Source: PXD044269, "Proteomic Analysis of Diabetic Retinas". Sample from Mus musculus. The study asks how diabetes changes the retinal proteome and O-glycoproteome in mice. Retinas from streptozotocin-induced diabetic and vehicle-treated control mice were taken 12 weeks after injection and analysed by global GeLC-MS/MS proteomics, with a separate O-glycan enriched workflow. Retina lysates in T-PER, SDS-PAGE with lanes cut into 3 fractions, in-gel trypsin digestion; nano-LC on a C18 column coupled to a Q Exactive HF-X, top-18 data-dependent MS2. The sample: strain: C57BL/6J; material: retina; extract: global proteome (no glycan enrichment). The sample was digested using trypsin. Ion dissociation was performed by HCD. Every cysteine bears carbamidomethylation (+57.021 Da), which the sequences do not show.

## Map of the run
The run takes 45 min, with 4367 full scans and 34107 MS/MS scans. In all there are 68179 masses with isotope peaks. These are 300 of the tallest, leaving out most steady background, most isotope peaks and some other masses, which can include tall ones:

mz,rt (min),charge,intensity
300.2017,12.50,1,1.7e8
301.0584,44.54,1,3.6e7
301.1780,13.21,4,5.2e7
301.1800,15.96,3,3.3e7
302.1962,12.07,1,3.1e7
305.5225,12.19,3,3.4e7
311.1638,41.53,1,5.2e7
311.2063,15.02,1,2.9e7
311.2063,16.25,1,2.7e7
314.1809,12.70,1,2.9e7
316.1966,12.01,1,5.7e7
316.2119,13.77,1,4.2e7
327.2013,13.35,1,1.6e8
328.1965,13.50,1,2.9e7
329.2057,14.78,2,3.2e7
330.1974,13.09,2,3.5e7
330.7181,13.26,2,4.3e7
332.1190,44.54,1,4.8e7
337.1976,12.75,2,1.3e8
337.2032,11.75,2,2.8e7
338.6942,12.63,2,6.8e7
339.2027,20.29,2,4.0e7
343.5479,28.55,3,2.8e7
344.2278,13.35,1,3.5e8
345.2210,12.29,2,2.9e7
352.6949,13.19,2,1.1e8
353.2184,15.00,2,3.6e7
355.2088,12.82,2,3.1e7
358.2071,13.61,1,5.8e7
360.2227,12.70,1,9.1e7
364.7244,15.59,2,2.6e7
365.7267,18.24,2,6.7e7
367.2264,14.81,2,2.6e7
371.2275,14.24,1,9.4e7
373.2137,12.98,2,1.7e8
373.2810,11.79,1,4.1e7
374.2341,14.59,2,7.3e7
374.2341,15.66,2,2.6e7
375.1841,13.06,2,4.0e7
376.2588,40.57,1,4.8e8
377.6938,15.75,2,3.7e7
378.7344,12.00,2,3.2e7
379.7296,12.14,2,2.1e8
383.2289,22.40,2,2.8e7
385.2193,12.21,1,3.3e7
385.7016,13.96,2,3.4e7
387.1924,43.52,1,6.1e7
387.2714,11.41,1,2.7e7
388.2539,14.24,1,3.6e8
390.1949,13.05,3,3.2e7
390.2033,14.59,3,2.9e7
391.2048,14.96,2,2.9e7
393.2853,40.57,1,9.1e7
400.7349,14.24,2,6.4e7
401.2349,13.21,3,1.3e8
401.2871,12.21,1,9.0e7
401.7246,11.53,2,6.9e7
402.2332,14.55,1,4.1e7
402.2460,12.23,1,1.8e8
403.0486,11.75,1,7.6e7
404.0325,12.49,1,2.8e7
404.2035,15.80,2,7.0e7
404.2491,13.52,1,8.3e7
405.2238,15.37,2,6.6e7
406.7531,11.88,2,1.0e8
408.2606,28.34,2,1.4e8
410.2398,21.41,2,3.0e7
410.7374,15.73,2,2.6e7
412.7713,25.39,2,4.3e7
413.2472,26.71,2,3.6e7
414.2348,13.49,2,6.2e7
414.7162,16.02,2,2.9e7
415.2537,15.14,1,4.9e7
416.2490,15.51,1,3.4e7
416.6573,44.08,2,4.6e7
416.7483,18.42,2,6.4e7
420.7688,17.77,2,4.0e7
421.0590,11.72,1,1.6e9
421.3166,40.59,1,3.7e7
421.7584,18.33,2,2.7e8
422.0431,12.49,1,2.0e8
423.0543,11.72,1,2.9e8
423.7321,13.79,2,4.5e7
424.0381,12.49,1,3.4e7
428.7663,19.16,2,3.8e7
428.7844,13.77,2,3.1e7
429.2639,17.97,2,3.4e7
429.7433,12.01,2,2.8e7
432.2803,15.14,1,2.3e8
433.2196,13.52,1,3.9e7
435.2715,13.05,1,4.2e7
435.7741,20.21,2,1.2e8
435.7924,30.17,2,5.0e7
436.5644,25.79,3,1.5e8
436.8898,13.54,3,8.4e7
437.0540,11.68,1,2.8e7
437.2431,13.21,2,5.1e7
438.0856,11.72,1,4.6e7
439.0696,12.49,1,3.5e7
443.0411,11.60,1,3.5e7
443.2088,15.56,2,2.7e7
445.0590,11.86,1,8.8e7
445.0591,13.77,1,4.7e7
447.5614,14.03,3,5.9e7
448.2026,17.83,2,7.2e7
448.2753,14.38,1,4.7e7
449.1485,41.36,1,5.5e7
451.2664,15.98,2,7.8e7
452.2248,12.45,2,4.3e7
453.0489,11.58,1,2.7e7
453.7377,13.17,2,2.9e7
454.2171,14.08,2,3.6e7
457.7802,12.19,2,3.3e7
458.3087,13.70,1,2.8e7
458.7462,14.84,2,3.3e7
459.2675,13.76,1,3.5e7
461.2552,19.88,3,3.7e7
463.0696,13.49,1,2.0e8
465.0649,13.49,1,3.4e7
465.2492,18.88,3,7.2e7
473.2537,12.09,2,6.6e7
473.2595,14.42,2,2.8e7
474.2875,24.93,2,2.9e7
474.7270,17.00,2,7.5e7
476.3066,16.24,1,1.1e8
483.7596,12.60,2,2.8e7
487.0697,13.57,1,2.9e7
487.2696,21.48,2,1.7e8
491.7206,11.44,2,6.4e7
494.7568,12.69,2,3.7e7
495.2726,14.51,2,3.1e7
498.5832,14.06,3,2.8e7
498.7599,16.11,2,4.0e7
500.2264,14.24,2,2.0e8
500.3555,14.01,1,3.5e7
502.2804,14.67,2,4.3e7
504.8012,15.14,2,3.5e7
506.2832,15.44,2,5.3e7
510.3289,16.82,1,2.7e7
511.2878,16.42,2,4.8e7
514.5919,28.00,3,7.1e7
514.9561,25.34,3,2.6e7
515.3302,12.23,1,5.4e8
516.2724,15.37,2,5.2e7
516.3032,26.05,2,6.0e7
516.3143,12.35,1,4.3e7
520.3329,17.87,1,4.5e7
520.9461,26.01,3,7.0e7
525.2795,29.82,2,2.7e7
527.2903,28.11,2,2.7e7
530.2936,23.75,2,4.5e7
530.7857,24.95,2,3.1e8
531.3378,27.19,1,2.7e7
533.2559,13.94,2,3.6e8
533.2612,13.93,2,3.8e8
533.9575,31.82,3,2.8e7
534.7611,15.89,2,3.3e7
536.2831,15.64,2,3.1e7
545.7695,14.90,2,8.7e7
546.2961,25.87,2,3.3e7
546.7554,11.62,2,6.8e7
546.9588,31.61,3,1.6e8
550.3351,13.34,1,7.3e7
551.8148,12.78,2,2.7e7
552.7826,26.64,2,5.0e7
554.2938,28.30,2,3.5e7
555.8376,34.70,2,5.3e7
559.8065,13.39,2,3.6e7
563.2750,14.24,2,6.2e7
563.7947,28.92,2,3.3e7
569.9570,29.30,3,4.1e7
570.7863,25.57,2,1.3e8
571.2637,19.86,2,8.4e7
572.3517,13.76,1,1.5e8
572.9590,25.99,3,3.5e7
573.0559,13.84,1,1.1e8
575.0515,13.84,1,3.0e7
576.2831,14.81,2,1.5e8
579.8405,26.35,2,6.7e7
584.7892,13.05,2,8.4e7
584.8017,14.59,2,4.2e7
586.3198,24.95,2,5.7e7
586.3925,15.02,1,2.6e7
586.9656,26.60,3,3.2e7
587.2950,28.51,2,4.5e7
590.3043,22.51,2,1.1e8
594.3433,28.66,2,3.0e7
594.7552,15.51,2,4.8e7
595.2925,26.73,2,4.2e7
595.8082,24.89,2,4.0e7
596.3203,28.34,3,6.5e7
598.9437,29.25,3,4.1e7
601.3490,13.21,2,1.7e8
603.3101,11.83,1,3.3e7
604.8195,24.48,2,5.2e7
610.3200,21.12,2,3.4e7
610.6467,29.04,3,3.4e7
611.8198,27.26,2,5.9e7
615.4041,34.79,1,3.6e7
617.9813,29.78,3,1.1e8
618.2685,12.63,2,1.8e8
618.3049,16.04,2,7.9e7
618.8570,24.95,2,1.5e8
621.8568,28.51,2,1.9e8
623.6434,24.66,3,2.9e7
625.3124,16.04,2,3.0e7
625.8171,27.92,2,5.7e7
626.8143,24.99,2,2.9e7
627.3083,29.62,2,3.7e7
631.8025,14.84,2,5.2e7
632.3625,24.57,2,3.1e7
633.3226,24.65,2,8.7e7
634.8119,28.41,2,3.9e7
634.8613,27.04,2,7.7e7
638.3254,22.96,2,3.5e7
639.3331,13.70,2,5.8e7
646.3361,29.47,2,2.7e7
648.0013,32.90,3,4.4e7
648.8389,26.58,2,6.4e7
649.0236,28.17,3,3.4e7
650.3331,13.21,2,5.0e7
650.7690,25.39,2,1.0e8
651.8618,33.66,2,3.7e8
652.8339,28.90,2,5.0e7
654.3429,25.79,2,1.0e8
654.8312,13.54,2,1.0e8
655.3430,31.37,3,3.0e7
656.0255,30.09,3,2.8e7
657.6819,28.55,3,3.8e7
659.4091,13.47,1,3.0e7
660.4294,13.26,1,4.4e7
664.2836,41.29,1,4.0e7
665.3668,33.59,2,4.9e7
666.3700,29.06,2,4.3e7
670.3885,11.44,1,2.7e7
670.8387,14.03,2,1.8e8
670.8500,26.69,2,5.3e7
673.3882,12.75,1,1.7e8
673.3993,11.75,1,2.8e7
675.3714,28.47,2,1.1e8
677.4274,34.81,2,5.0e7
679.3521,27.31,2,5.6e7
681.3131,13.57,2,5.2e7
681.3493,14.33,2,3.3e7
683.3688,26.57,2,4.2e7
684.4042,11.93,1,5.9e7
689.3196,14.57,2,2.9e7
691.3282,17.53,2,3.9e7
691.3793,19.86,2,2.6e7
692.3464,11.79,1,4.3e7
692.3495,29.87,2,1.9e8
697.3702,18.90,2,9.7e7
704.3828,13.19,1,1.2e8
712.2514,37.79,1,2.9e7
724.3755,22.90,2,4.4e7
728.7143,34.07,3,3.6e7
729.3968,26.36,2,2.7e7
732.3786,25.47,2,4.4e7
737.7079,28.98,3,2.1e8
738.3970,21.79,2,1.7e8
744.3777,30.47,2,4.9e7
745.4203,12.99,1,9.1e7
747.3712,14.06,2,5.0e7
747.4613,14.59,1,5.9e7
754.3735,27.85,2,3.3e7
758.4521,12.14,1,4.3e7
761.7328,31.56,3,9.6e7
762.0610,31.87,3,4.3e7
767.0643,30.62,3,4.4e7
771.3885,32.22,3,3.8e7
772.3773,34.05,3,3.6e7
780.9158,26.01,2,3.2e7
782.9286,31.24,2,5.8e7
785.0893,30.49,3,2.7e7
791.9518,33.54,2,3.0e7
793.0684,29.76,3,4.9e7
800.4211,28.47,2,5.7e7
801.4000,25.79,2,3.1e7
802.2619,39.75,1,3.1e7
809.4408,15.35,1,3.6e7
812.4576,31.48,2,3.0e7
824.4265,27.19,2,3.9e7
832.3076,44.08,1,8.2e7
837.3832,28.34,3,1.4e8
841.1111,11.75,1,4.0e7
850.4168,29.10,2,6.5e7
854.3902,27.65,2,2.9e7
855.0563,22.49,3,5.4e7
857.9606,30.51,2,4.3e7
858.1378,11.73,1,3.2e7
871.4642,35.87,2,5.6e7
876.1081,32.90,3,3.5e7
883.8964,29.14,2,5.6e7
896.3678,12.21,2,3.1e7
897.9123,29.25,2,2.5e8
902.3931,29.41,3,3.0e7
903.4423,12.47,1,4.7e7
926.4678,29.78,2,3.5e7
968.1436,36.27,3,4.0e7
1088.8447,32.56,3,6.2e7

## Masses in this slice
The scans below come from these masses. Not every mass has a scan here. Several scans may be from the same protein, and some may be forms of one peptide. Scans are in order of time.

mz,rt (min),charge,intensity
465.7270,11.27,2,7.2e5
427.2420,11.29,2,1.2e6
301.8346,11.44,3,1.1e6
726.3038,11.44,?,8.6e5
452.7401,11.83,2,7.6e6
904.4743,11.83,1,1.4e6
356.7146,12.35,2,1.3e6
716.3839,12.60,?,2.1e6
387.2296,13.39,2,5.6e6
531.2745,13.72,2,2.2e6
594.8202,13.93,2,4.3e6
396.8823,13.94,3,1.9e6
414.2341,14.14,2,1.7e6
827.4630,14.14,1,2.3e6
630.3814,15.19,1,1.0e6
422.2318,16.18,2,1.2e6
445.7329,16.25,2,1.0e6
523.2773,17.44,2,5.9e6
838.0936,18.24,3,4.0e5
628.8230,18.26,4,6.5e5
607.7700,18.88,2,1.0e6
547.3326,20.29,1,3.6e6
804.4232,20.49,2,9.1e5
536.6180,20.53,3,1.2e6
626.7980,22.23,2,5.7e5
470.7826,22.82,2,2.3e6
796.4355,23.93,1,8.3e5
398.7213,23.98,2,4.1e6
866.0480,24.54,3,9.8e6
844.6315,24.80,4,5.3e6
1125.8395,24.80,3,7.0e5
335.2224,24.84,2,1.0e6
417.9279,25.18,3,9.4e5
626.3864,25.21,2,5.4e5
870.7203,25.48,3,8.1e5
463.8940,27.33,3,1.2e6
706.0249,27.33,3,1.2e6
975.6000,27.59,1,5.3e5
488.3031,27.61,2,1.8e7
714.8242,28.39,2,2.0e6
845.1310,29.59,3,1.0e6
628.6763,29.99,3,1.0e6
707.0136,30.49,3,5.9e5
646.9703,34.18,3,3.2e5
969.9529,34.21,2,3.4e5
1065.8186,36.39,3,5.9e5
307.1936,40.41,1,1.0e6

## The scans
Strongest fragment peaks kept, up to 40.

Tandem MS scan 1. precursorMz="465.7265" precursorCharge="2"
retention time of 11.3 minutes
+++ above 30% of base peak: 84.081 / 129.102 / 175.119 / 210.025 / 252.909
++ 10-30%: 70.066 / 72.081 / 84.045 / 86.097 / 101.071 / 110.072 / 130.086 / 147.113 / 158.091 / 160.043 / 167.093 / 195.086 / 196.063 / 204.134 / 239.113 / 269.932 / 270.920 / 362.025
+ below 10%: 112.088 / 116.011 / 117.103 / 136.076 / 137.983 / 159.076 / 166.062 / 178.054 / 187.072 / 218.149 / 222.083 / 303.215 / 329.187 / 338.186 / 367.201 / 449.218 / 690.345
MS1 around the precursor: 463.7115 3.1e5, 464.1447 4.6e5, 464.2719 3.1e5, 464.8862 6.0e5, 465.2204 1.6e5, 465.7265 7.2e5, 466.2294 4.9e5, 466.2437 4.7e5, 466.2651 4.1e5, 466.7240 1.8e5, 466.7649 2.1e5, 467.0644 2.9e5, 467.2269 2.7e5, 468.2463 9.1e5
Fragment matches: immonium Q-NH3 84.045, immonium K-NH3 84.081, immonium Q 101.071, immonium H 110.072, y1-H2O 129.102, y1-NH3 130.086, y1 147.113, y2 218.149, b2 239.113, y3-NH3 329.187
Possible sequences:
- THSMQQAK (0.90)

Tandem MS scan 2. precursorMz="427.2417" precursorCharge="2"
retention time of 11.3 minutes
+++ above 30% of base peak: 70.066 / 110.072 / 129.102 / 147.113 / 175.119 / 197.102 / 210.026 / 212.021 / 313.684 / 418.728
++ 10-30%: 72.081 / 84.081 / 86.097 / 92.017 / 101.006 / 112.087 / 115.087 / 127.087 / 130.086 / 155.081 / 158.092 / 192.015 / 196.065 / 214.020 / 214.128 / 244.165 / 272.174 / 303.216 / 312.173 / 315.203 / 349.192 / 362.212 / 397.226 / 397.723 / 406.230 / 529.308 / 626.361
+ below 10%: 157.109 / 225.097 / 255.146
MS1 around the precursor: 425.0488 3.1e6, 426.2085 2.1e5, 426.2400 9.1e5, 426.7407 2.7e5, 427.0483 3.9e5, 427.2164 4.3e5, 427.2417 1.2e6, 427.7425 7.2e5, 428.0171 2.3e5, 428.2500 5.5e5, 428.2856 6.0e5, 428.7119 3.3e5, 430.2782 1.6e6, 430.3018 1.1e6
Fragment matches: immonium P 70.066, immonium R-NH3 112.087, y1-H2O 157.109, y1-NH3 158.092, y1 175.119, y2-NH3 255.146, y2 272.174, y6^2+ 349.192, prec-NH3^2+ 418.728
Possible sequences:
- RPDRGPR (0.50)

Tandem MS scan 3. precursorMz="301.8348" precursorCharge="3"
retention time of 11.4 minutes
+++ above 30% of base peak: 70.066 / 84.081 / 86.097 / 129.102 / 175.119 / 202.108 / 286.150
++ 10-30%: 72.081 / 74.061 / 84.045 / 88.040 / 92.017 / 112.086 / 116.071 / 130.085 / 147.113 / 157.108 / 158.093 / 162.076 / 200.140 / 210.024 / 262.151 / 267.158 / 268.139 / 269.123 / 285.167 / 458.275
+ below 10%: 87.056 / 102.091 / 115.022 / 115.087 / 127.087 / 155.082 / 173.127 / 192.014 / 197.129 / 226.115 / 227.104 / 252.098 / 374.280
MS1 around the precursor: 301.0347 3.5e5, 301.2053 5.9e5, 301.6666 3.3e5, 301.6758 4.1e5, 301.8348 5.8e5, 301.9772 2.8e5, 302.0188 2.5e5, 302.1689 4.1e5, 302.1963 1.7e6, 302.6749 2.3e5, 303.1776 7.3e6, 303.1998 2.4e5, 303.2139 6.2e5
Fragment matches: nothing assigned
Possible sequences: not identified

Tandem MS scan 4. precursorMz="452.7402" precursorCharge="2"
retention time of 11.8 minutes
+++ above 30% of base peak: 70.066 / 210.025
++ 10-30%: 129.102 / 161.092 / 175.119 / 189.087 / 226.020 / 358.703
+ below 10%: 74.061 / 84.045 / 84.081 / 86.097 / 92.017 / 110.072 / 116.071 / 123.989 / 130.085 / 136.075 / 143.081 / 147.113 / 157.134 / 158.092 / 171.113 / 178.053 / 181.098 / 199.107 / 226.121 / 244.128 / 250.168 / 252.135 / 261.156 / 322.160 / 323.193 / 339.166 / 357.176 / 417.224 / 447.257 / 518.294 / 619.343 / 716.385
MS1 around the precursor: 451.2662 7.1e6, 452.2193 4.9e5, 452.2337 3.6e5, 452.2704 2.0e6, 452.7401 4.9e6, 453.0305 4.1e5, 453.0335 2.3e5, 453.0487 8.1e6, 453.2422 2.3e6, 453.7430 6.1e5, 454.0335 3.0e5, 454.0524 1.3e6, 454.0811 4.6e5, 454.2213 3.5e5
Fragment matches: immonium P 70.066, a1 74.061, immonium K-NH3 84.081, y1-H2O 129.102, y1-NH3 130.085, y1 147.113, a2 161.092, b2 189.087, y2-NH3 244.128, y2 261.156, internal SPTA 357.176, y7^2+ 358.703, y4 447.257, y5 518.294, y6 619.343, y7 716.385
Possible sequences:
- TSPTASVNK (0.99)

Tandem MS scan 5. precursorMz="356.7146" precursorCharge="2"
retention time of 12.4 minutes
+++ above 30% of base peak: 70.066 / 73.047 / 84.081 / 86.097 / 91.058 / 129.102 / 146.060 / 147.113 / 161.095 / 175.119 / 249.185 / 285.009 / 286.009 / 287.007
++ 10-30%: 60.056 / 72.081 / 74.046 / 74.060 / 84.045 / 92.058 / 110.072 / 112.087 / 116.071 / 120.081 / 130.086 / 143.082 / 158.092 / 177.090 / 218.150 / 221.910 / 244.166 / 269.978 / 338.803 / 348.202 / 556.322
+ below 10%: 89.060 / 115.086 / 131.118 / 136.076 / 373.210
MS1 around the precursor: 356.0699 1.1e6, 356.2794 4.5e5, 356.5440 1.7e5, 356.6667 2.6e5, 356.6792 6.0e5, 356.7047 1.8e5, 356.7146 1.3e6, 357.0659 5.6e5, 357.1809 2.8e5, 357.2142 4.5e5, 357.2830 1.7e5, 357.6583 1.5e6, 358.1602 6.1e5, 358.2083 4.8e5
Fragment matches: immonium P 70.066, immonium L/I 86.097, immonium R-NH3 112.087, y1-NH3 158.092, y1 175.119, prec-NH3^2+ 348.202, y6 556.322
Possible sequences:
- RGPLGGR (0.90)

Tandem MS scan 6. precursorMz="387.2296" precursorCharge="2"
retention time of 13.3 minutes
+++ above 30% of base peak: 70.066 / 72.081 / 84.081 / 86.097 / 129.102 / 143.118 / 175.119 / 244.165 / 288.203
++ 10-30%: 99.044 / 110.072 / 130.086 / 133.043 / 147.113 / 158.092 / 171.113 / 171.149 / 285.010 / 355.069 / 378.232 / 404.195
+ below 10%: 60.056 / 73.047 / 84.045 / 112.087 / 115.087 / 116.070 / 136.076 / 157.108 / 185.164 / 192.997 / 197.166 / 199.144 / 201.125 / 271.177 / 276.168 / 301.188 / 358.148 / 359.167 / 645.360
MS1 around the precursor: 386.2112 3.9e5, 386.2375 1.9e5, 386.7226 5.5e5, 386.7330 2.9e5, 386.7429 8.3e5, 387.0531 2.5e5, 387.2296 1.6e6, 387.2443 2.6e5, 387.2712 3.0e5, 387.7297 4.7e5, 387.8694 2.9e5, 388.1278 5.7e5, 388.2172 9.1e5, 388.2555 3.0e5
Fragment matches: immonium E-H2O 84.045, immonium K-NH3 84.081, immonium L/I 86.097, y1-H2O 129.102, y1-NH3 130.086, y1 147.113, b3 271.177, prec-H2O^2+ 378.232, y6 645.360
Possible sequences:
- KAAENIK (0.90)

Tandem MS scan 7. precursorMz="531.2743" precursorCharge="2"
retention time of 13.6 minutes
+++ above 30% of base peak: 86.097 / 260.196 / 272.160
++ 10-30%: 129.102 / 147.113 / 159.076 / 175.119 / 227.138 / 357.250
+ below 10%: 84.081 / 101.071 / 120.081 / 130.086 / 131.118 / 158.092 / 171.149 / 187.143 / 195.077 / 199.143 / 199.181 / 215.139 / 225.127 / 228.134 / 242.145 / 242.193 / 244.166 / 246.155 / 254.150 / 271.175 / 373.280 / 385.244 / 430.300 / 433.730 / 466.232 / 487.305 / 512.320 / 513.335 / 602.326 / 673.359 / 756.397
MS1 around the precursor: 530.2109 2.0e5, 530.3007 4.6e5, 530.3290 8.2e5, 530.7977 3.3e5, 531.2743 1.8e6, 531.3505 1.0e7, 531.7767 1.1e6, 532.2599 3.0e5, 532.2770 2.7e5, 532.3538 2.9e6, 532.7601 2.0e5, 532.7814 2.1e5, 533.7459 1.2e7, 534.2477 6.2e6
Fragment matches: immonium L/I 86.097, immonium Q 101.071, y1-NH3 158.092, y1 175.119, b2-NH3 225.127, y2 246.155, y4 487.305, y5 602.326, y6 673.359, y7-CH4SO 756.397
Possible sequences:
- LQM[+15.9949]ADQIAR (0.99)

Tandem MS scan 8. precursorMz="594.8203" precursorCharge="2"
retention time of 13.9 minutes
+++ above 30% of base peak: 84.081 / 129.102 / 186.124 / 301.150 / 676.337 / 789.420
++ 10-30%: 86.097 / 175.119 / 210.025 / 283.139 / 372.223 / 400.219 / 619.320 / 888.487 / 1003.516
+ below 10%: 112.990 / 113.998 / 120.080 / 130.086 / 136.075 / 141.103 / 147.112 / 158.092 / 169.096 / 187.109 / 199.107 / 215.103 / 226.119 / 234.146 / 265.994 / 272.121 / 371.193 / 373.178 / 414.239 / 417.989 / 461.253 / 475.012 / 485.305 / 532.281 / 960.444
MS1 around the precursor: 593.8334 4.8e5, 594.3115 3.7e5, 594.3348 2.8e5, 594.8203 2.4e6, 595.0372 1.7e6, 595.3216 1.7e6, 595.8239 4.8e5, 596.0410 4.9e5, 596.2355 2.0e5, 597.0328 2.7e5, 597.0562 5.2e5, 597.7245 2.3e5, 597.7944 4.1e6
Fragment matches: immonium K-NH3 84.081, immonium L/I 86.097, y1-NH3 158.092, b2-NH3 169.096, y1 175.119, b2 186.124, internal DV-CO 187.109, internal DV 215.103, b3-H2O 283.139, b3 301.150, a4 372.223, y4-NH3 373.178, b4 400.219, y6 532.281, y7 619.320, y8 676.337, y9 789.420, y10 888.487, y11 1003.516
Possible sequences:
- GKDVLGSAASGAR (0.99)

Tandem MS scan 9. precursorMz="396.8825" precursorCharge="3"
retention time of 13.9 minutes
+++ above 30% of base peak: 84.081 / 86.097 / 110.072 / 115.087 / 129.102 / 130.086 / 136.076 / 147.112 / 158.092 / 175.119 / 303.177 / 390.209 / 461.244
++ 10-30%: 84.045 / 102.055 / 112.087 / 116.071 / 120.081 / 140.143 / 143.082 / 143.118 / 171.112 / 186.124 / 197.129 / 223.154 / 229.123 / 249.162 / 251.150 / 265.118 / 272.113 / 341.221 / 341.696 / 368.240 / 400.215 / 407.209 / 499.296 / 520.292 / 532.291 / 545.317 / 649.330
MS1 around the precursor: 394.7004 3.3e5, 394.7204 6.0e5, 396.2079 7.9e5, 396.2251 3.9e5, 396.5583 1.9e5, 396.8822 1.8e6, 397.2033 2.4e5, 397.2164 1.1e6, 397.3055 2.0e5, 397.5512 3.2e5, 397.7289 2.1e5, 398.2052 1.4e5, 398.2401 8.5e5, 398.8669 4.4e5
The same neutral mass as scan 8, in a different charge state and at about the same time. The peaks in common include scan 8's b2, b4 and y1.
Fragment matches: immonium K-NH3 84.081, immonium L/I 86.097, immonium R-NH3 112.087, y1-NH3 158.092, y1 175.119, b2 186.124, y3 303.177, y4 390.209, b4 400.215, y5 461.244
Possible sequences:
- GKDVLGSAASGAR (0.99)

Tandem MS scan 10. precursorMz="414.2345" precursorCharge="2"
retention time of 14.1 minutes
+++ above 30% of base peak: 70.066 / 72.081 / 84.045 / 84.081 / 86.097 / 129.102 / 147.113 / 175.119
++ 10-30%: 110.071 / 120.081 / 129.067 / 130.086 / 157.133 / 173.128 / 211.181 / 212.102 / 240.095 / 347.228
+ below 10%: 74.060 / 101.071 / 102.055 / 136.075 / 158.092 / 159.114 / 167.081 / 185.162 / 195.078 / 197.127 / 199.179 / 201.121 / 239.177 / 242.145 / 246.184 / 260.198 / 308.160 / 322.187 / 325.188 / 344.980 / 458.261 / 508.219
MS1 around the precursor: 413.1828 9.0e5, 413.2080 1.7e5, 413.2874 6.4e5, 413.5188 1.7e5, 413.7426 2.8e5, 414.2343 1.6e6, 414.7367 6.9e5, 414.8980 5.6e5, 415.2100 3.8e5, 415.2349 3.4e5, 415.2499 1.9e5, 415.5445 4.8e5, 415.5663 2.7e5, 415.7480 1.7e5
Fragment matches: immonium V 72.081, immonium T 74.060, a1 84.045, immonium K-NH3 84.081, immonium L/I 86.097, immonium Q 101.071, y1-H2O 129.102, y1-NH3 130.086, y1 147.113, a2 212.102, b2 240.095, y2 246.184, a3 325.188, y3 347.228, y4-NH3 458.261
Possible sequences:
- [-17.0265]-QQLQTVK (0.98)

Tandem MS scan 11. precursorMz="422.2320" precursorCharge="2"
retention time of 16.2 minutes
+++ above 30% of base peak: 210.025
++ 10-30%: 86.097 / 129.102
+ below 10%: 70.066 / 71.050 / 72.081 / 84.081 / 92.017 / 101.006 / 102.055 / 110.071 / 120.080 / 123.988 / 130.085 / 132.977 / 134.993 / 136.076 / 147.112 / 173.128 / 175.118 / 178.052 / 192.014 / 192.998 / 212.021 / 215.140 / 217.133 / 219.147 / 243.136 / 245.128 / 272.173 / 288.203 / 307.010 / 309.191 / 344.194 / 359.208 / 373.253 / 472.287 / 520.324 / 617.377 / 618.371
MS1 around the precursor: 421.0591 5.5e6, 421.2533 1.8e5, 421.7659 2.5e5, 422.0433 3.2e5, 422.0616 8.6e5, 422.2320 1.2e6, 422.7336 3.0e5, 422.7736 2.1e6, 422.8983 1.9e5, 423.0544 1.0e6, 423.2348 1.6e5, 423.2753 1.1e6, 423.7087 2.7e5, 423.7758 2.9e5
Fragment matches: immonium P 70.066, immonium L/I 86.097, immonium E 102.055, y1 175.118, a2 215.140, b2 243.136, y2 288.203, y4 472.287
Possible sequences:
- LEEPSLR (0.90)

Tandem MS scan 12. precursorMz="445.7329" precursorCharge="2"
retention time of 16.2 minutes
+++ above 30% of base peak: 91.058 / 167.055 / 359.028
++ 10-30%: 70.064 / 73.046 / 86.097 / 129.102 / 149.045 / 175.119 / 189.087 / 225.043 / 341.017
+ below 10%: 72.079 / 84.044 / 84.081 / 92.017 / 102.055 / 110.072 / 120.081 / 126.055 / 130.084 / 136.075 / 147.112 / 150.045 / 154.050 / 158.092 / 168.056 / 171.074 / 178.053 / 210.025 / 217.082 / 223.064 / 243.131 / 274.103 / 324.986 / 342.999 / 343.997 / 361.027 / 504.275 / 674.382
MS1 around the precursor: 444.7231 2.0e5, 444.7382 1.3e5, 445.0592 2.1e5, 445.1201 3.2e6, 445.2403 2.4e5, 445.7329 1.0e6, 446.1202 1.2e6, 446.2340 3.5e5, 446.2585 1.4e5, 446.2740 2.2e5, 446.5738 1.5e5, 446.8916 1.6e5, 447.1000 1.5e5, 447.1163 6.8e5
Fragment matches: immonium E-H2O 84.044, immonium L/I 86.097, immonium E 102.055, y1-NH3 158.092, y1 175.119, a2 189.087, b2 217.082, b3 274.103, y4 504.275, y6 674.382
Possible sequences:
- SEGLSLER (0.90)

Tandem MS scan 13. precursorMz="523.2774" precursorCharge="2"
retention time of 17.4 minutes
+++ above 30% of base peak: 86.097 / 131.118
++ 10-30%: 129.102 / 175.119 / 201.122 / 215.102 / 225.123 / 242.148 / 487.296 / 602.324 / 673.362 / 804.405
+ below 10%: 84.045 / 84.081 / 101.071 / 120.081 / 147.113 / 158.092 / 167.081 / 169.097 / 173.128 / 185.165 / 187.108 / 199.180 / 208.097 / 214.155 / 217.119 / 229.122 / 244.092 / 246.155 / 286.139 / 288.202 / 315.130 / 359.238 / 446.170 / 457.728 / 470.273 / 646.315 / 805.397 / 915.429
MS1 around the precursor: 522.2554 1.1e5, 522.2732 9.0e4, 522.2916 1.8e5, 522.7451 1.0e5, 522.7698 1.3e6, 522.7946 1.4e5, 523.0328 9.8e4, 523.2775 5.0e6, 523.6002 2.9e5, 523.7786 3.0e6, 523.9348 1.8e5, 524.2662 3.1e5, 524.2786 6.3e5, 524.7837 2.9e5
Compared with scan 7, this peptide measures about 15.99 Da lighter. The peaks in common include that scan's y1, y2, y4, y5 and y6.
Fragment matches: immonium Q-NH3 84.045, immonium L/I 86.097, immonium Q 101.071, y1-NH3 158.092, y1 175.119, a2 214.155, b2-NH3 225.123, b2 242.148, internal DQ 244.092, y2 246.155, internal ADQ 315.130, y3 359.238, internal QMAD 446.170, y8-H2O^2+ 457.728, y4-NH3 470.273, y4 487.296, y5 602.324, y6 673.362, y7 804.405, y8-NH3 915.429
Possible sequences:
- LQMADQIAR (0.99)

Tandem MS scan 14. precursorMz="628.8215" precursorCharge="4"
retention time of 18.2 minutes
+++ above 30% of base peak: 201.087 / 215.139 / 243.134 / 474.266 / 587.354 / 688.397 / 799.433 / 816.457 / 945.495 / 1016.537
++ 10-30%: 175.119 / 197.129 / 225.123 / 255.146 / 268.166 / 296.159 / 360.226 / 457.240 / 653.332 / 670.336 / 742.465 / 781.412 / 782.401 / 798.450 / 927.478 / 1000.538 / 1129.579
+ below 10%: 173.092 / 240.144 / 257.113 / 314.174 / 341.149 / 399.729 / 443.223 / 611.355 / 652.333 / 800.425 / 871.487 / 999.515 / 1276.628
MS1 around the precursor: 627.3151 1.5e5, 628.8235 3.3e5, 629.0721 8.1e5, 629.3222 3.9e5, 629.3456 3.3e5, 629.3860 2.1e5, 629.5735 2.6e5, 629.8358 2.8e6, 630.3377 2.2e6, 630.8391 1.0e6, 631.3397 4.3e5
Fragment matches: y1 175.119, b15-H2O^2+ 653.332, b8 670.336, y13^2+ 781.412, b17-NH3^2+ 782.401, y10 1276.628
Possible sequences:
- AGGGRPSSPSPSVVSEKEKEELER (0.60)

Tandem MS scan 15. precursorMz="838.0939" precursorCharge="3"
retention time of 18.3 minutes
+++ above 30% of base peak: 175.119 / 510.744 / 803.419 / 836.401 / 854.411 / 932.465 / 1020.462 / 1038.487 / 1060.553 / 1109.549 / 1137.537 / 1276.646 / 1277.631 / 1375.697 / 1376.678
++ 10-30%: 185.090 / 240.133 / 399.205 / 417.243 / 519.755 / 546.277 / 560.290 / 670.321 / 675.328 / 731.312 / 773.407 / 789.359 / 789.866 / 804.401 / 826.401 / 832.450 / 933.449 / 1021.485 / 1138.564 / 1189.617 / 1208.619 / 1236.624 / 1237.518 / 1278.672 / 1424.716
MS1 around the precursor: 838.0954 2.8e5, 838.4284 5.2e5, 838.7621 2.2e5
Fragment matches: y1 175.119, internal PS 185.090, b5 399.205, y3 417.243, b12-H2O^2+ 510.744, b12^2+ 519.755, y4 546.277, b8 670.321, y5 675.328, y6 803.419, b10-H2O 836.401, b10 854.411, y7 932.465, b11-H2O 933.449, b12-H2O 1020.462, b12 1038.487, y8 1060.553, b13 1137.537, y9 1189.617, b14 1236.624, y10 1276.646, y11 1375.697
Possible sequences:
- AGGGRPSSPSPSVVSEKEKEELER (0.99)

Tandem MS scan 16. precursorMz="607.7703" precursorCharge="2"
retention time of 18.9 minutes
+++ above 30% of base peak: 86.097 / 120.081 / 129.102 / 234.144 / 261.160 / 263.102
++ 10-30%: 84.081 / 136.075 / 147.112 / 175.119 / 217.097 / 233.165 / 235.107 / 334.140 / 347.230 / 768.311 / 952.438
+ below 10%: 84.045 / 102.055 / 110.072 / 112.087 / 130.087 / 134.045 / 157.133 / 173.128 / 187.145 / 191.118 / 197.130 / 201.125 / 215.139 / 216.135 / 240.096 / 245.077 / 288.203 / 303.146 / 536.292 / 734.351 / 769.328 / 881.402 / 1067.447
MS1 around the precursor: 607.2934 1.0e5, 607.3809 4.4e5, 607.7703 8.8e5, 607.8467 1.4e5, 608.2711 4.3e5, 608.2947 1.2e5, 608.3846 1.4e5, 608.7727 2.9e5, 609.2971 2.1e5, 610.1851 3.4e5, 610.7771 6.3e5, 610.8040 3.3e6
Fragment matches: immonium E-H2O 84.045, immonium L/I 86.097, immonium E 102.055, immonium R-NH3 112.087, immonium F 120.081, y1 134.045, immonium Y 136.075, a2 235.107, y2-H2O 245.077, b2 263.102, b3 334.140, y6 768.311, y7 881.402, b8 952.438, y9 1067.447
Possible sequences:
- FDAIYRGEED (0.99)

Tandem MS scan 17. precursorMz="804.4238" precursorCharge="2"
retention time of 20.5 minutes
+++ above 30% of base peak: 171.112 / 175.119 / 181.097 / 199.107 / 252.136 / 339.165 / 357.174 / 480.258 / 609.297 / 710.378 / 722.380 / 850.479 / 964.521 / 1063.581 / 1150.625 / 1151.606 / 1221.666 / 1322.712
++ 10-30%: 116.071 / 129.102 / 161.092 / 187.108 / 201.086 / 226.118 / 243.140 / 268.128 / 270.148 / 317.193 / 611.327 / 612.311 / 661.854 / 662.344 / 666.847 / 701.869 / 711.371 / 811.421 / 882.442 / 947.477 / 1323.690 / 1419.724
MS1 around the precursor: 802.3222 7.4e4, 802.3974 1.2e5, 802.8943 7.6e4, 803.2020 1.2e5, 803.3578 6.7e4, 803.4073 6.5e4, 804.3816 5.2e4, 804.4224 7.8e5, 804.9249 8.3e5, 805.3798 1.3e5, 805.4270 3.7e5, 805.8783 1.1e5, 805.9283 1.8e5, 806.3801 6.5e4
Against scan 4, the neutral mass is about 703.37 Da heavier. Shifted by that mass: that scan's y1 to 850.479 (y7 here), y2 to 964.521 (y8 here), y4 to 1150.625 (y10 here), y5 to 1221.666 (y11 here), y6 to 1322.712 (y12 here).
Fragment matches: a2 161.092, internal PT-CO 171.112, y1 175.119, internal PT-H2O 181.097, internal SV 187.108, internal PT 199.107, b3-H2O 268.128, y3 317.193, internal SPTA 357.174, y4 480.258, y5 609.297, y11^2+ 611.327, y12^2+ 661.854, y13-NH3^2+ 701.869, y13^2+ 710.378, y6 722.380, y7 850.479, y8-NH3 947.477, y8 964.521, y9 1063.581, y10 1150.625, y11 1221.666, y12 1322.712
Possible sequences:
- TSPTASVNKIEYAAR (0.99)

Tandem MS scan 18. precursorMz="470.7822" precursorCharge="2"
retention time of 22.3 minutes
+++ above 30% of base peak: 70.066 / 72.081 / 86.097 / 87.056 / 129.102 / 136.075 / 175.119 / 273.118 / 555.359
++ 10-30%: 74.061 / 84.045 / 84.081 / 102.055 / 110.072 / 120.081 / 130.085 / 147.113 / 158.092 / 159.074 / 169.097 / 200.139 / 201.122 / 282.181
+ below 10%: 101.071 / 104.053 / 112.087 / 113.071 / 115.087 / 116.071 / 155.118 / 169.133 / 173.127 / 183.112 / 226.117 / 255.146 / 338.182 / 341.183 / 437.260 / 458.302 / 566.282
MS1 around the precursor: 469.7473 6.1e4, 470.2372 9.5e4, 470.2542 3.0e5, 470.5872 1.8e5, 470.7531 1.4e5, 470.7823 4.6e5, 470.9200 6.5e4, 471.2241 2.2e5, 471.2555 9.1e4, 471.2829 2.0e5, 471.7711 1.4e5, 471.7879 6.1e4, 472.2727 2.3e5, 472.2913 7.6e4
Fragment matches: immonium P 70.066, immonium V 72.081, a1 74.061, immonium L/I 86.097, immonium N 87.056, immonium R-NH3 112.087, y1-NH3 158.092, b2 159.074, internal PA 169.097, y1 175.119, b3 273.118, internal IPA 282.181, y4 458.302, y5 555.359
Possible sequences:
- TGNIPALVR (0.99)

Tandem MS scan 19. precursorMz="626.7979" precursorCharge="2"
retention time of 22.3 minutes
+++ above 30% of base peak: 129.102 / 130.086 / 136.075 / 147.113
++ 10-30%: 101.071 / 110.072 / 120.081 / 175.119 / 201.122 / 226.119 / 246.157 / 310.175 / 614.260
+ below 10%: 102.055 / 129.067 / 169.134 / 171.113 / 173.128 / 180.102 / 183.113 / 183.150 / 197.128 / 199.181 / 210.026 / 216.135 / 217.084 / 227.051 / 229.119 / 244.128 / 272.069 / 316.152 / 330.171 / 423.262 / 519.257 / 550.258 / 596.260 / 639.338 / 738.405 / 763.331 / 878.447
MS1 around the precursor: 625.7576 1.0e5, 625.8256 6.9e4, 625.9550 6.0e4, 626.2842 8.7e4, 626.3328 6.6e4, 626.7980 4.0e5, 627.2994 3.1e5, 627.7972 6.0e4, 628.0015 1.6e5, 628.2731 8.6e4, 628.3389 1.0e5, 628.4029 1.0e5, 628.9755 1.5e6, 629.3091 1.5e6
Fragment matches: immonium E 102.055, immonium H 110.072, y1-H2O 129.102, y1-NH3 130.086, immonium Y 136.075, y1 147.113, a2 173.128, b2-H2O 183.113, b2 201.122, internal VE 229.119, b3 330.171, b5-CH4SO 550.258, b5-H2O 596.260, b5 614.260, y5 639.338
Possible sequences:
- TVEHM[+15.9949]TVYEK (0.55)

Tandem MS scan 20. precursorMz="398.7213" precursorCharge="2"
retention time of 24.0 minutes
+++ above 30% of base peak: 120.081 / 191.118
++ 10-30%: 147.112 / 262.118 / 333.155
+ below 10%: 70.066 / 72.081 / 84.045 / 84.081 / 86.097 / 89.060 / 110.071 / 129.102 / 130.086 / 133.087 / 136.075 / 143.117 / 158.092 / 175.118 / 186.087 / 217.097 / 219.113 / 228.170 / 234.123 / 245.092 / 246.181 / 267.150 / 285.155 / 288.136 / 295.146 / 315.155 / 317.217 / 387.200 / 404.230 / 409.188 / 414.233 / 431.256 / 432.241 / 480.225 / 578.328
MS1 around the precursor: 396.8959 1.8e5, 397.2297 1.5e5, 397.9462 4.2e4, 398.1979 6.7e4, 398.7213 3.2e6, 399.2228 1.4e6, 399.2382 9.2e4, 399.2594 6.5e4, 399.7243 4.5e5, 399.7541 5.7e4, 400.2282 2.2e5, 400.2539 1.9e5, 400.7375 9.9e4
Fragment matches: immonium V 72.081, immonium K-NH3 84.081, immonium F 120.081, y1-H2O 129.102, y1-NH3 130.086, y1 147.112, internal NA-CO 158.092, internal NA 186.087, a2 191.118, b2 219.113, y2-H2O 228.170, internal FN-CO 234.123, y2 246.181, internal FN 262.118, internal NAV 285.155, y3 317.217, internal FNA 333.155, internal FFN 409.188, y4-NH3 414.233, y4 431.256, b4 480.225, y5 578.328
Possible sequences:
- AFFNAVK (0.99)

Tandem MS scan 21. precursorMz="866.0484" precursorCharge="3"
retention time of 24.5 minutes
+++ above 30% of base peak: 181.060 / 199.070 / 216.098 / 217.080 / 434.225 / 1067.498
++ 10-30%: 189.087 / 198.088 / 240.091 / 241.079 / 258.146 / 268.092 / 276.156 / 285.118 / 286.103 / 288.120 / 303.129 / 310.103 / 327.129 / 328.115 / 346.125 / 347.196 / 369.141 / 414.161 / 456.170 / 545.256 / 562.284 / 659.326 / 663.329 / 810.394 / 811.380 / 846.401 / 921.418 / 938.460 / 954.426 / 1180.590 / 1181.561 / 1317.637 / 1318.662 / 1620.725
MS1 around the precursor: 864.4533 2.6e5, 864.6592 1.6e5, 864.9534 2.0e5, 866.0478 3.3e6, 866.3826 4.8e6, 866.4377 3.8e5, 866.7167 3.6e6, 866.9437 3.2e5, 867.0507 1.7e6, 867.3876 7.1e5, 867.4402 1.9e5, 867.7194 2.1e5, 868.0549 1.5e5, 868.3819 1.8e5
Fragment matches: internal SE-CO 189.087, b2-H2O 198.088, b2-NH3 199.070, b2 216.098, internal SE 217.080, y2-H2O 258.146, y2 276.156, b3-H2O 285.118, b3-NH3 286.103, internal SEA 288.120, b3 303.129, internal SEE-H2O 328.115, internal SEE 346.125, y3 347.196, b4-H2O 414.161, y4 434.225, y5-NH3 545.256, y5 562.284, y11^2+ 659.326, y6 663.329, y7 810.394, y15^2+ 846.401, y8-NH3 921.418, y8 938.460, y17^2+ 954.426, y9 1067.498, y10 1180.590, y11 1317.637, y14 1620.725
Possible sequences:
- SQSEEQSEASSEHLEQFTQSAEK (0.99)

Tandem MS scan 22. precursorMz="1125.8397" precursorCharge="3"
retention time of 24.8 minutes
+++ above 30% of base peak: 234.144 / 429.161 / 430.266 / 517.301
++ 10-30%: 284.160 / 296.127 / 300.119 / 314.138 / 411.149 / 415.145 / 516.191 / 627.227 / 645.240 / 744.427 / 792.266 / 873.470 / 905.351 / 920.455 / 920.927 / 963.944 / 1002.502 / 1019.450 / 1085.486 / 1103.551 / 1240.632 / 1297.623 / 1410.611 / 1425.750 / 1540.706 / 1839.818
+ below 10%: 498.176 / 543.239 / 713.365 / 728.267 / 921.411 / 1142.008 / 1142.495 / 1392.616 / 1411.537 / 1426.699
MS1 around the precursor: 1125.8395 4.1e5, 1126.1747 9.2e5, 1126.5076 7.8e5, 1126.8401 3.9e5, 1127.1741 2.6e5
Fragment matches: y2 234.144, internal SPV 284.160, internal SPD 300.119, internal PSDD 415.145, internal PDTD 429.161, y4 430.266, internal PDTDS 516.191, y5 517.301, internal PSDDK 543.239, y13^2+ 713.365, y7 744.427, y8 873.470, y17^2+ 920.455, y18^2+ 963.944, y9 1002.502, y20^2+ 1085.486, y10 1103.551, y11 1240.632, y12 1297.623, y13 1425.750
Possible sequences:
- TSPDTDSEM[+15.9949]LIDQSPSDDKGHTEENLSPVSK (0.90)

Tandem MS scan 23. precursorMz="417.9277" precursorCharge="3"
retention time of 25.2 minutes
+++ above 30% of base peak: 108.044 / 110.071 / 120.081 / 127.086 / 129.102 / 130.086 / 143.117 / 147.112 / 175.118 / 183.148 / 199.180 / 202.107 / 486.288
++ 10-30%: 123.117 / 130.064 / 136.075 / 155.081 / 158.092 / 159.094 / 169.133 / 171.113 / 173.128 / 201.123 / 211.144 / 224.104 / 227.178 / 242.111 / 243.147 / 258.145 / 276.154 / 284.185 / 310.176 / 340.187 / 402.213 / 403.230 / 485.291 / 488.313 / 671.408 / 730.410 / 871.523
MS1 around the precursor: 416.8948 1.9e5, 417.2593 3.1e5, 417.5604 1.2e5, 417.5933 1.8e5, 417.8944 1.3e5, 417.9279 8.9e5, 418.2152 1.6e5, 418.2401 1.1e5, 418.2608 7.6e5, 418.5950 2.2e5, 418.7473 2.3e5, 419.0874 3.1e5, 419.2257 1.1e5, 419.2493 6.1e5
Fragment matches: y1-H2O 129.102, y1-NH3 130.086, y1 147.112, a2 199.180, internal GPS-H2O 224.104, b2 227.178, internal GPS 242.111, y2-H2O 258.145, y2 276.154, internal PLE 340.187, y4 486.288, y6 671.408, y8 871.523
Possible sequences:
- LIGPSLGKPLEK (0.99)

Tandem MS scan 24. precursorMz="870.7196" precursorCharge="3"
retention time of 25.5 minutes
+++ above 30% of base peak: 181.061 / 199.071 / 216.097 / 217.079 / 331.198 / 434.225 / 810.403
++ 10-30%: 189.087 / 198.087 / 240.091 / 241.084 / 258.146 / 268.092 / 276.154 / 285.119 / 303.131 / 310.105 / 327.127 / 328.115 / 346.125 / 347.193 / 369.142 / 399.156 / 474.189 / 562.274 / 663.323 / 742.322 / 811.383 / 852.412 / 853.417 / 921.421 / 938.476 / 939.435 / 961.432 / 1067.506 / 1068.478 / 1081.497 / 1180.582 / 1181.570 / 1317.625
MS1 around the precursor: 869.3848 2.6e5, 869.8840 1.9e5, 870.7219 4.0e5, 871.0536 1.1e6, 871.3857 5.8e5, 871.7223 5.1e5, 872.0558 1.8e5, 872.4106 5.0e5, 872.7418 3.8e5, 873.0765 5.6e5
Relative to scan 21, this peptide measures about 14.01 Da heavier. Recurring here: that scan's y4, y5, y6, y7, y8, y9, y10 and y11. Shifted by that mass, divided by the ion's charge: scan 21's y15^2+ to 853.417, y17^2+ to 961.432.
Fragment matches: b2-H2O 198.087, b2-NH3 199.071, b2 216.097, y2-H2O 258.146, y2 276.154, b3-H2O 285.119, b3 303.131, internal SEE-H2O 328.115, internal SEE 346.125, y3 347.193, y4 434.225, y5 562.274, y6 663.323, y7 810.403, y15^2+ 853.417, y8-NH3 921.421, y8 938.476, y17^2+ 961.432, y9 1067.506, y19-NH3^2+ 1081.497, y10 1180.582, y11 1317.625
Possible sequences:
- SQSEEQSEASSE[+14.0157]HLEQFTQSAEK (0.50)
- SQSEEQSE[+14.0157]ASSEHLEQFTQSAEK (0.20)
- SQSE[+14.0157]EQSEASSEHLEQFTQSAEK (0.05)
- SQSEE[+14.0157]QSEASSEHLEQFTQSAEK (0.05)

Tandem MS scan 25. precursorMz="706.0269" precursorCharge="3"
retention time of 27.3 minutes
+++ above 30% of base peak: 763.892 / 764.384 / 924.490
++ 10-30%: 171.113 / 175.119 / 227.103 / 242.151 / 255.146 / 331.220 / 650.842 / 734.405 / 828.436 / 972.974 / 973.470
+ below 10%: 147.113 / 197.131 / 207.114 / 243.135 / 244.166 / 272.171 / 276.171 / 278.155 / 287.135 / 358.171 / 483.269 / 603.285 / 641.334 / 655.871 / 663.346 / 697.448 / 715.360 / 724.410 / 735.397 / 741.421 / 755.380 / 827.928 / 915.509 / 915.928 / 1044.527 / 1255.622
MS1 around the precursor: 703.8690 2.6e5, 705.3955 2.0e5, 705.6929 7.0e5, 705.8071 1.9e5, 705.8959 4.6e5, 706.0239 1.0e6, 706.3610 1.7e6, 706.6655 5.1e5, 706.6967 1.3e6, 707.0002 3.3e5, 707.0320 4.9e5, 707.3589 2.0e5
Fragment matches: b2 171.113, y1 175.119, y2 331.220, y11^2+ 655.871, y6-NH3 724.410, y14^2+ 828.436, y17^2+ 972.974, y17^2+ isotope 973.470
Possible sequences:
- AVDSSSEEIEVEVPVVDRR with an M+1 precursor (0.90)

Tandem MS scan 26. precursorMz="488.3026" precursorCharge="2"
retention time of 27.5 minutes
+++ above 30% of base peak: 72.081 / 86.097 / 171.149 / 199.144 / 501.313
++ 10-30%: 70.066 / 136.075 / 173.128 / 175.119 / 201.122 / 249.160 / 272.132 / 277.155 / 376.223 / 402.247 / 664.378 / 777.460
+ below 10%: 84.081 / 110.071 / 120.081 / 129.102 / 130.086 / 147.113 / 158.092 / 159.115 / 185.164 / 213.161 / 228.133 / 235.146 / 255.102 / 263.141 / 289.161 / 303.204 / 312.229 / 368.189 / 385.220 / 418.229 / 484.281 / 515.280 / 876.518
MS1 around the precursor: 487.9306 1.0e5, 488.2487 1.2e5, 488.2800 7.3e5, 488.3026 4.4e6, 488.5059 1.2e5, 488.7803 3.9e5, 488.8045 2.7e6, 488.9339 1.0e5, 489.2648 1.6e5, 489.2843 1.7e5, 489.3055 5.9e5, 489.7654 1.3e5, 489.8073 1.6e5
Fragment matches: immonium V 72.081, immonium L/I 86.097, immonium Y 136.075, y1-NH3 158.092, a2 171.149, y1 175.119, internal VL-CO 185.164, b2 199.144, internal VL 213.161, internal LN 228.133, internal LY-CO 249.160, internal YV 263.141, y2-NH3 272.132, internal LY 277.155, y2 289.161, b3 312.229, internal VLY 376.223, y3-NH3 385.220, y3 402.247, y4 501.313, y5 664.378, y6 777.460
Possible sequences:
- VVLYVLNR (0.99)

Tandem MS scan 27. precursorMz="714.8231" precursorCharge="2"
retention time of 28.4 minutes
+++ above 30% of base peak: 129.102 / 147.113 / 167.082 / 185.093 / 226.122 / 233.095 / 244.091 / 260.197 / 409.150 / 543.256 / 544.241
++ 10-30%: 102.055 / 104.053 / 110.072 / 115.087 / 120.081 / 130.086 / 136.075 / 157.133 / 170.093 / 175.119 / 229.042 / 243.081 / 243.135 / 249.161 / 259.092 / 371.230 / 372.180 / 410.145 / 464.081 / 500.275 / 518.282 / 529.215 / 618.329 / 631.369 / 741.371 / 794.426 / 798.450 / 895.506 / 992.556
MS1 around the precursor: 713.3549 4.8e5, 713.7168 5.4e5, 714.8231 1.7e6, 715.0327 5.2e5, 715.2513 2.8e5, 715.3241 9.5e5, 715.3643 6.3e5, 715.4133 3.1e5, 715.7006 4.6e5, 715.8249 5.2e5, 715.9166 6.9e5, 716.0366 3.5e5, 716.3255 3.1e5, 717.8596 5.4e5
Fragment matches: a1 102.055, immonium M 104.053, y1-H2O 129.102, y1-NH3 130.086, immonium Y 136.075, y1 147.113, a2 233.095, b2-H2O 243.081, y2 260.197, y3-H2O 371.230, internal IEE 372.180, y4-H2O 500.275, y4 518.282, y5 631.369, y6 794.426
Possible sequences:
- EMENMYIEELK (0.99)

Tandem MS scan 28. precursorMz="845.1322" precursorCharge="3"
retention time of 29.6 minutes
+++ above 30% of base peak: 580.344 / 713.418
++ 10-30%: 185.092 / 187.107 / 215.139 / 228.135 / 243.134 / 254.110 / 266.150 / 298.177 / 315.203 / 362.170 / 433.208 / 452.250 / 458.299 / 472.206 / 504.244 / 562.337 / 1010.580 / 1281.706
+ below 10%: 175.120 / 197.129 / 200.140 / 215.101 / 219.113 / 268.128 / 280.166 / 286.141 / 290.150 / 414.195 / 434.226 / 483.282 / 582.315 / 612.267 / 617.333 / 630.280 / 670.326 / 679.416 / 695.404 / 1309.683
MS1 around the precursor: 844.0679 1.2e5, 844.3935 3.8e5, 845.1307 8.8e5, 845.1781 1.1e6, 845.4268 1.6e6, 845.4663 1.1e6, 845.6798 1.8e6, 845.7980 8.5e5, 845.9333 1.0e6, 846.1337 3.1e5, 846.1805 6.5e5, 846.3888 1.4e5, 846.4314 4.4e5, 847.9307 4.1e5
Fragment matches: a2 215.139, b2 243.134, internal PTS-H2O 268.128, internal PVT-H2O 280.166, internal PTS 286.141, internal PVT 298.177, internal PTSQ 414.195, internal PSIPG 452.250, y4 458.299, y7-H2O 695.404, y7 713.418, y10 1010.580, y13 1281.706
Possible sequences:
- IEIPVTPTSQSVPSSPSIPGTPTLK (0.60)
Another precursor seems to contribute: DVFAALGSPAPATGASGQASELAPSTADSAVPPAPAK (4+), giving b2 215.101, y3 315.203, b3 362.170, b4 433.208, b5 504.244, y6 580.344, b6 617.333, y7 679.416

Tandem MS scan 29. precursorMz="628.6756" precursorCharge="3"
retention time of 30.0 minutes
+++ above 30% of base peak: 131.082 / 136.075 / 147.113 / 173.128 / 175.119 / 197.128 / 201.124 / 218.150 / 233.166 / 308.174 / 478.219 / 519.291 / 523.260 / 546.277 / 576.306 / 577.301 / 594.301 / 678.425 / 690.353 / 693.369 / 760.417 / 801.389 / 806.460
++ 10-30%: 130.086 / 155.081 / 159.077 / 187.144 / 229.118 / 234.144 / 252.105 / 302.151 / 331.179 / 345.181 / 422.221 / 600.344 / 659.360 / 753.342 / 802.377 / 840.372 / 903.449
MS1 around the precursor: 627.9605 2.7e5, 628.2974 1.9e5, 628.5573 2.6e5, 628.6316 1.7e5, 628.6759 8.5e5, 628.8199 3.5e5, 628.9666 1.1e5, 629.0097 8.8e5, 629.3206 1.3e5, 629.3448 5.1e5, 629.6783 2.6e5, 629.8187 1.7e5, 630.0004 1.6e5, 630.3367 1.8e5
Fragment matches: y1-NH3 130.086, y1 147.113, internal GP 155.081, y2-NH3 201.124, y2 218.150, internal PGF 302.151, b3 308.174, b4 422.221, y5 519.291, b5 523.260, y6 576.306, b6 594.301, y7 690.353, b7 693.369, b15^2+ 760.417, y8-NH3 801.389, b8 806.460
Possible sequences:
- AVHNTAVLFLQNGPGFAK (0.99)

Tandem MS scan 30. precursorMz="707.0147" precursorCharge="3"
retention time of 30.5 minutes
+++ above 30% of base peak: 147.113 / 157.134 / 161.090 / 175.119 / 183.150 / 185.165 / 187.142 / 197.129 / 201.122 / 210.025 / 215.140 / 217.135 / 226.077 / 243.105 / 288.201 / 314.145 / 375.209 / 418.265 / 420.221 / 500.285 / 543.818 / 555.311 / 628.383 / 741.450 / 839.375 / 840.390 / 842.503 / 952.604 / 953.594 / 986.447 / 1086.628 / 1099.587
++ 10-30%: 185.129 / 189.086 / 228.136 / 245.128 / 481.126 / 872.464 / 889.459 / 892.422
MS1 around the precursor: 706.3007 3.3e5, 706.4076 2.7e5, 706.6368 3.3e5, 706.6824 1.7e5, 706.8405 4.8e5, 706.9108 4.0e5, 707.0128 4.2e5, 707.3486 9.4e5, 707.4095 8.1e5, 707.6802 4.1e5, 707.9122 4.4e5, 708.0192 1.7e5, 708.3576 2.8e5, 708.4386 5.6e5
Fragment matches: nothing assigned
Possible sequences: unidentified

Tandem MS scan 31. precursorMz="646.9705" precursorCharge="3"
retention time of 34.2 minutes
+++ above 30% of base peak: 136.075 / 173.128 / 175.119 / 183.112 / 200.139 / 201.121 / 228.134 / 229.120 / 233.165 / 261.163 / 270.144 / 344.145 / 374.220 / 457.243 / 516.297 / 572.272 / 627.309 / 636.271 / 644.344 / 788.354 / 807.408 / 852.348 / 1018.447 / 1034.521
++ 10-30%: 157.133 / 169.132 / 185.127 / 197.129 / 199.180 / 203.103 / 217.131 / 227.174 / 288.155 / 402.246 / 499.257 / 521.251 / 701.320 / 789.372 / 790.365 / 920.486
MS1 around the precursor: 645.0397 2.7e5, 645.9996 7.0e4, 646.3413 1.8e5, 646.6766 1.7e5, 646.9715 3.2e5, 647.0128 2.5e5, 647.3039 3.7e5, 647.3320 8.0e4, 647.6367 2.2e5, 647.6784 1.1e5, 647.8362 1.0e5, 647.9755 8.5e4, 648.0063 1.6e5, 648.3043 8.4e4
Fragment matches: y1 175.119, b3-H2O 270.144, b3 288.155, y3 374.220, y4 521.251, y5 636.271, y6-CH4SO 701.320, y7-CH4SO 788.354, y7 852.348, y9-CH4SO 1018.447
Possible sequences:
- SSLLDDLLTESEDM[+15.9949]AQR (0.90)

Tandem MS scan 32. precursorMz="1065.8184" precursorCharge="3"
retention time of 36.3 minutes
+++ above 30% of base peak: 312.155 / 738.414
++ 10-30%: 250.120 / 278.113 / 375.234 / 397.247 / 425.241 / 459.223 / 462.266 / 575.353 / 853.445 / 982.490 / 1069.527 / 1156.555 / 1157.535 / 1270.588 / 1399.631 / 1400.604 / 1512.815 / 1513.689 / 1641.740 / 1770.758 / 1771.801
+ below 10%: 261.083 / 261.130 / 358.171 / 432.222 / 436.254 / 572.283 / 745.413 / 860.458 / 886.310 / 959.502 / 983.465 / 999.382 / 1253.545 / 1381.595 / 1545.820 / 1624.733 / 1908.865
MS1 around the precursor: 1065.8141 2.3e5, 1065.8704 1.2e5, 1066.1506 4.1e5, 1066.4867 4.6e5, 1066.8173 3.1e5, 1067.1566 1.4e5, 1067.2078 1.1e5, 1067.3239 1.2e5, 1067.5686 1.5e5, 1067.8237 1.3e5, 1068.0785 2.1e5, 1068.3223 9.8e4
Fragment matches: internal PVD 312.155, b3 358.171, y3 375.234, internal PVDL 425.241, internal FPVD 459.223, y4 462.266, b5 572.283, y5 575.353, y6 738.414, y7 853.445, y8 982.490, y9 1069.527, y10 1156.555, y11-NH3 1253.545, y11 1270.588, y12 1399.631, y14-NH3 1624.733, y14 1641.740, b16-NH3 1908.865
Possible sequences:
- [+42.0106]-AFPVDLLDNCTHEELENSSEDYLSSLR (0.99)

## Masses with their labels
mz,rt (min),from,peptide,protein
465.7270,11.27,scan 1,THSMQQAK,Oxr1
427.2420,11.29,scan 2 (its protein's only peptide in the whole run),RPDRGPR (uncertain),"Adra2a, if the peptide is right (rests on one peptide)"
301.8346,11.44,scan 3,unassigned,-
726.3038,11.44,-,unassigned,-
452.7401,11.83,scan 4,TSPTASVNK,Fam169a
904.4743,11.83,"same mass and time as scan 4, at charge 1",TSPTASVNK,Fam169a
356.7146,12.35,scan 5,RGPLGGR,Hdgfl2
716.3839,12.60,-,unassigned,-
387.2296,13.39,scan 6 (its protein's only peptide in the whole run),KAAENIK,Lypla2 (rests on one peptide)
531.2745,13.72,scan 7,LQM[+15.9949]ADQIAR,Cadps
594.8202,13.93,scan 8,GKDVLGSAASGAR,Cadps
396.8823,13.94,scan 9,GKDVLGSAASGAR,Cadps
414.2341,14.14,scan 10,[-17.0265]-QQLQTVK,Cadps
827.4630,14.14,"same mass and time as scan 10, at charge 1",[-17.0265]-QQLQTVK,Cadps
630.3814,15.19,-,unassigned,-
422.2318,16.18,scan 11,LEEPSLR,Dnm1l
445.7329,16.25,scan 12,SEGLSLER,Hdgfl2
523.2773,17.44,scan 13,LQMADQIAR,Cadps
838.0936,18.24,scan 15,AGGGRPSSPSPSVVSEKEKEELER,Cadps
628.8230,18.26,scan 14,AGGGRPSSPSPSVVSEKEKEELER (uncertain),"Cadps, if the peptide is right"
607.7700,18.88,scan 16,FDAIYRGEED,Cadps
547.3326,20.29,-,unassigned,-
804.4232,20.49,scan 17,TSPTASVNKIEYAAR,Fam169a
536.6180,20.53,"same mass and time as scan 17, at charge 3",TSPTASVNKIEYAAR,Fam169a
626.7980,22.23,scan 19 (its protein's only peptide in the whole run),TVEHM[+15.9949]TVYEK (uncertain),"Enpp6, if the peptide is right (rests on one peptide)"
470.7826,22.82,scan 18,TGNIPALVR,Cse1l
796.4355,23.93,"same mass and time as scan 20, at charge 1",AFFNAVK,Cadps
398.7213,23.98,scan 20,AFFNAVK,Cadps
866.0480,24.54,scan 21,SQSEEQSEASSEHLEQFTQSAEK,Fam169a
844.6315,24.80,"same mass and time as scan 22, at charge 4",TSPDTDSEM[+15.9949]LIDQSPSDDKGHTEENLSPVSK,Fam169a
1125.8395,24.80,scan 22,TSPDTDSEM[+15.9949]LIDQSPSDDKGHTEENLSPVSK,Fam169a
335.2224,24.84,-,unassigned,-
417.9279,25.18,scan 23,LIGPSLGKPLEK,Rab3gap1
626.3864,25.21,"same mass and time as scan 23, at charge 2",LIGPSLGKPLEK,Rab3gap1
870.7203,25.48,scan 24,SQSEEQSEASSE[+14.0157]HLEQFTQSAEK (site uncertain),Fam169a
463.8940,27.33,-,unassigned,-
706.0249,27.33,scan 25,AVDSSSEEIEVEVPVVDRR with an M+1 precursor,Fam169a
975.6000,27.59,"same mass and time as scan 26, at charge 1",VVLYVLNR,Fam169a
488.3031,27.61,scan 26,VVLYVLNR,Fam169a
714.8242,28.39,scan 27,EMENMYIEELK,Cadps
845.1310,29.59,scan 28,IEIPVTPTSQSVPSSPSIPGTPTLK (uncertain),"Pcif1, if the peptide is right"
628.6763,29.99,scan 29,AVHNTAVLFLQNGPGFAK,Pcif1
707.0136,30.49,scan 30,unassigned,-
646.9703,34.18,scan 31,SSLLDDLLTESEDM[+15.9949]AQR,Dnm1l
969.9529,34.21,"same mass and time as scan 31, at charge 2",SSLLDDLLTESEDM[+15.9949]AQR,Dnm1l
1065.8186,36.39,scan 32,[+42.0106]-AFPVDLLDNCTHEELENSSEDYLSSLR,Fam169a
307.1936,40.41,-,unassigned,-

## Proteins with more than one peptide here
- Scans 4, 17, 21, 22, 24, 25, 26 and 32: 7 peptides of Soluble lamin-associated protein of 75 kDa (Fam169a, Q5XG69). These scans cover residues 2-28, 114-121, 358-372, 486-516 and 604-645 of its 665 residues.
- Scans 5 and 12: 2 peptides of Hepatoma-derived growth factor-related protein 2 (Hdgfl2, Q3UMU9). These scans cover residues 216-222 and 450-457 of its 669 residues.
- Scans 7, 8, 9, 10, 13, 15, 16, 20 and 27: 7 peptides of Calcium-dependent secretion activator 1 (Cadps, Q80TJ1). These scans cover residues 20-32, 82-105, 149-155, 239-248, 313-321, 332-342 and 589-595 of its 1355 residues. Scan 14 may belong here too.
- Scans 11 and 31: 2 peptides of Dynamin-1-like protein (Dnm1l, Q8K1M6). These scans cover residues 424-430 and 693-709 of its 736 residues.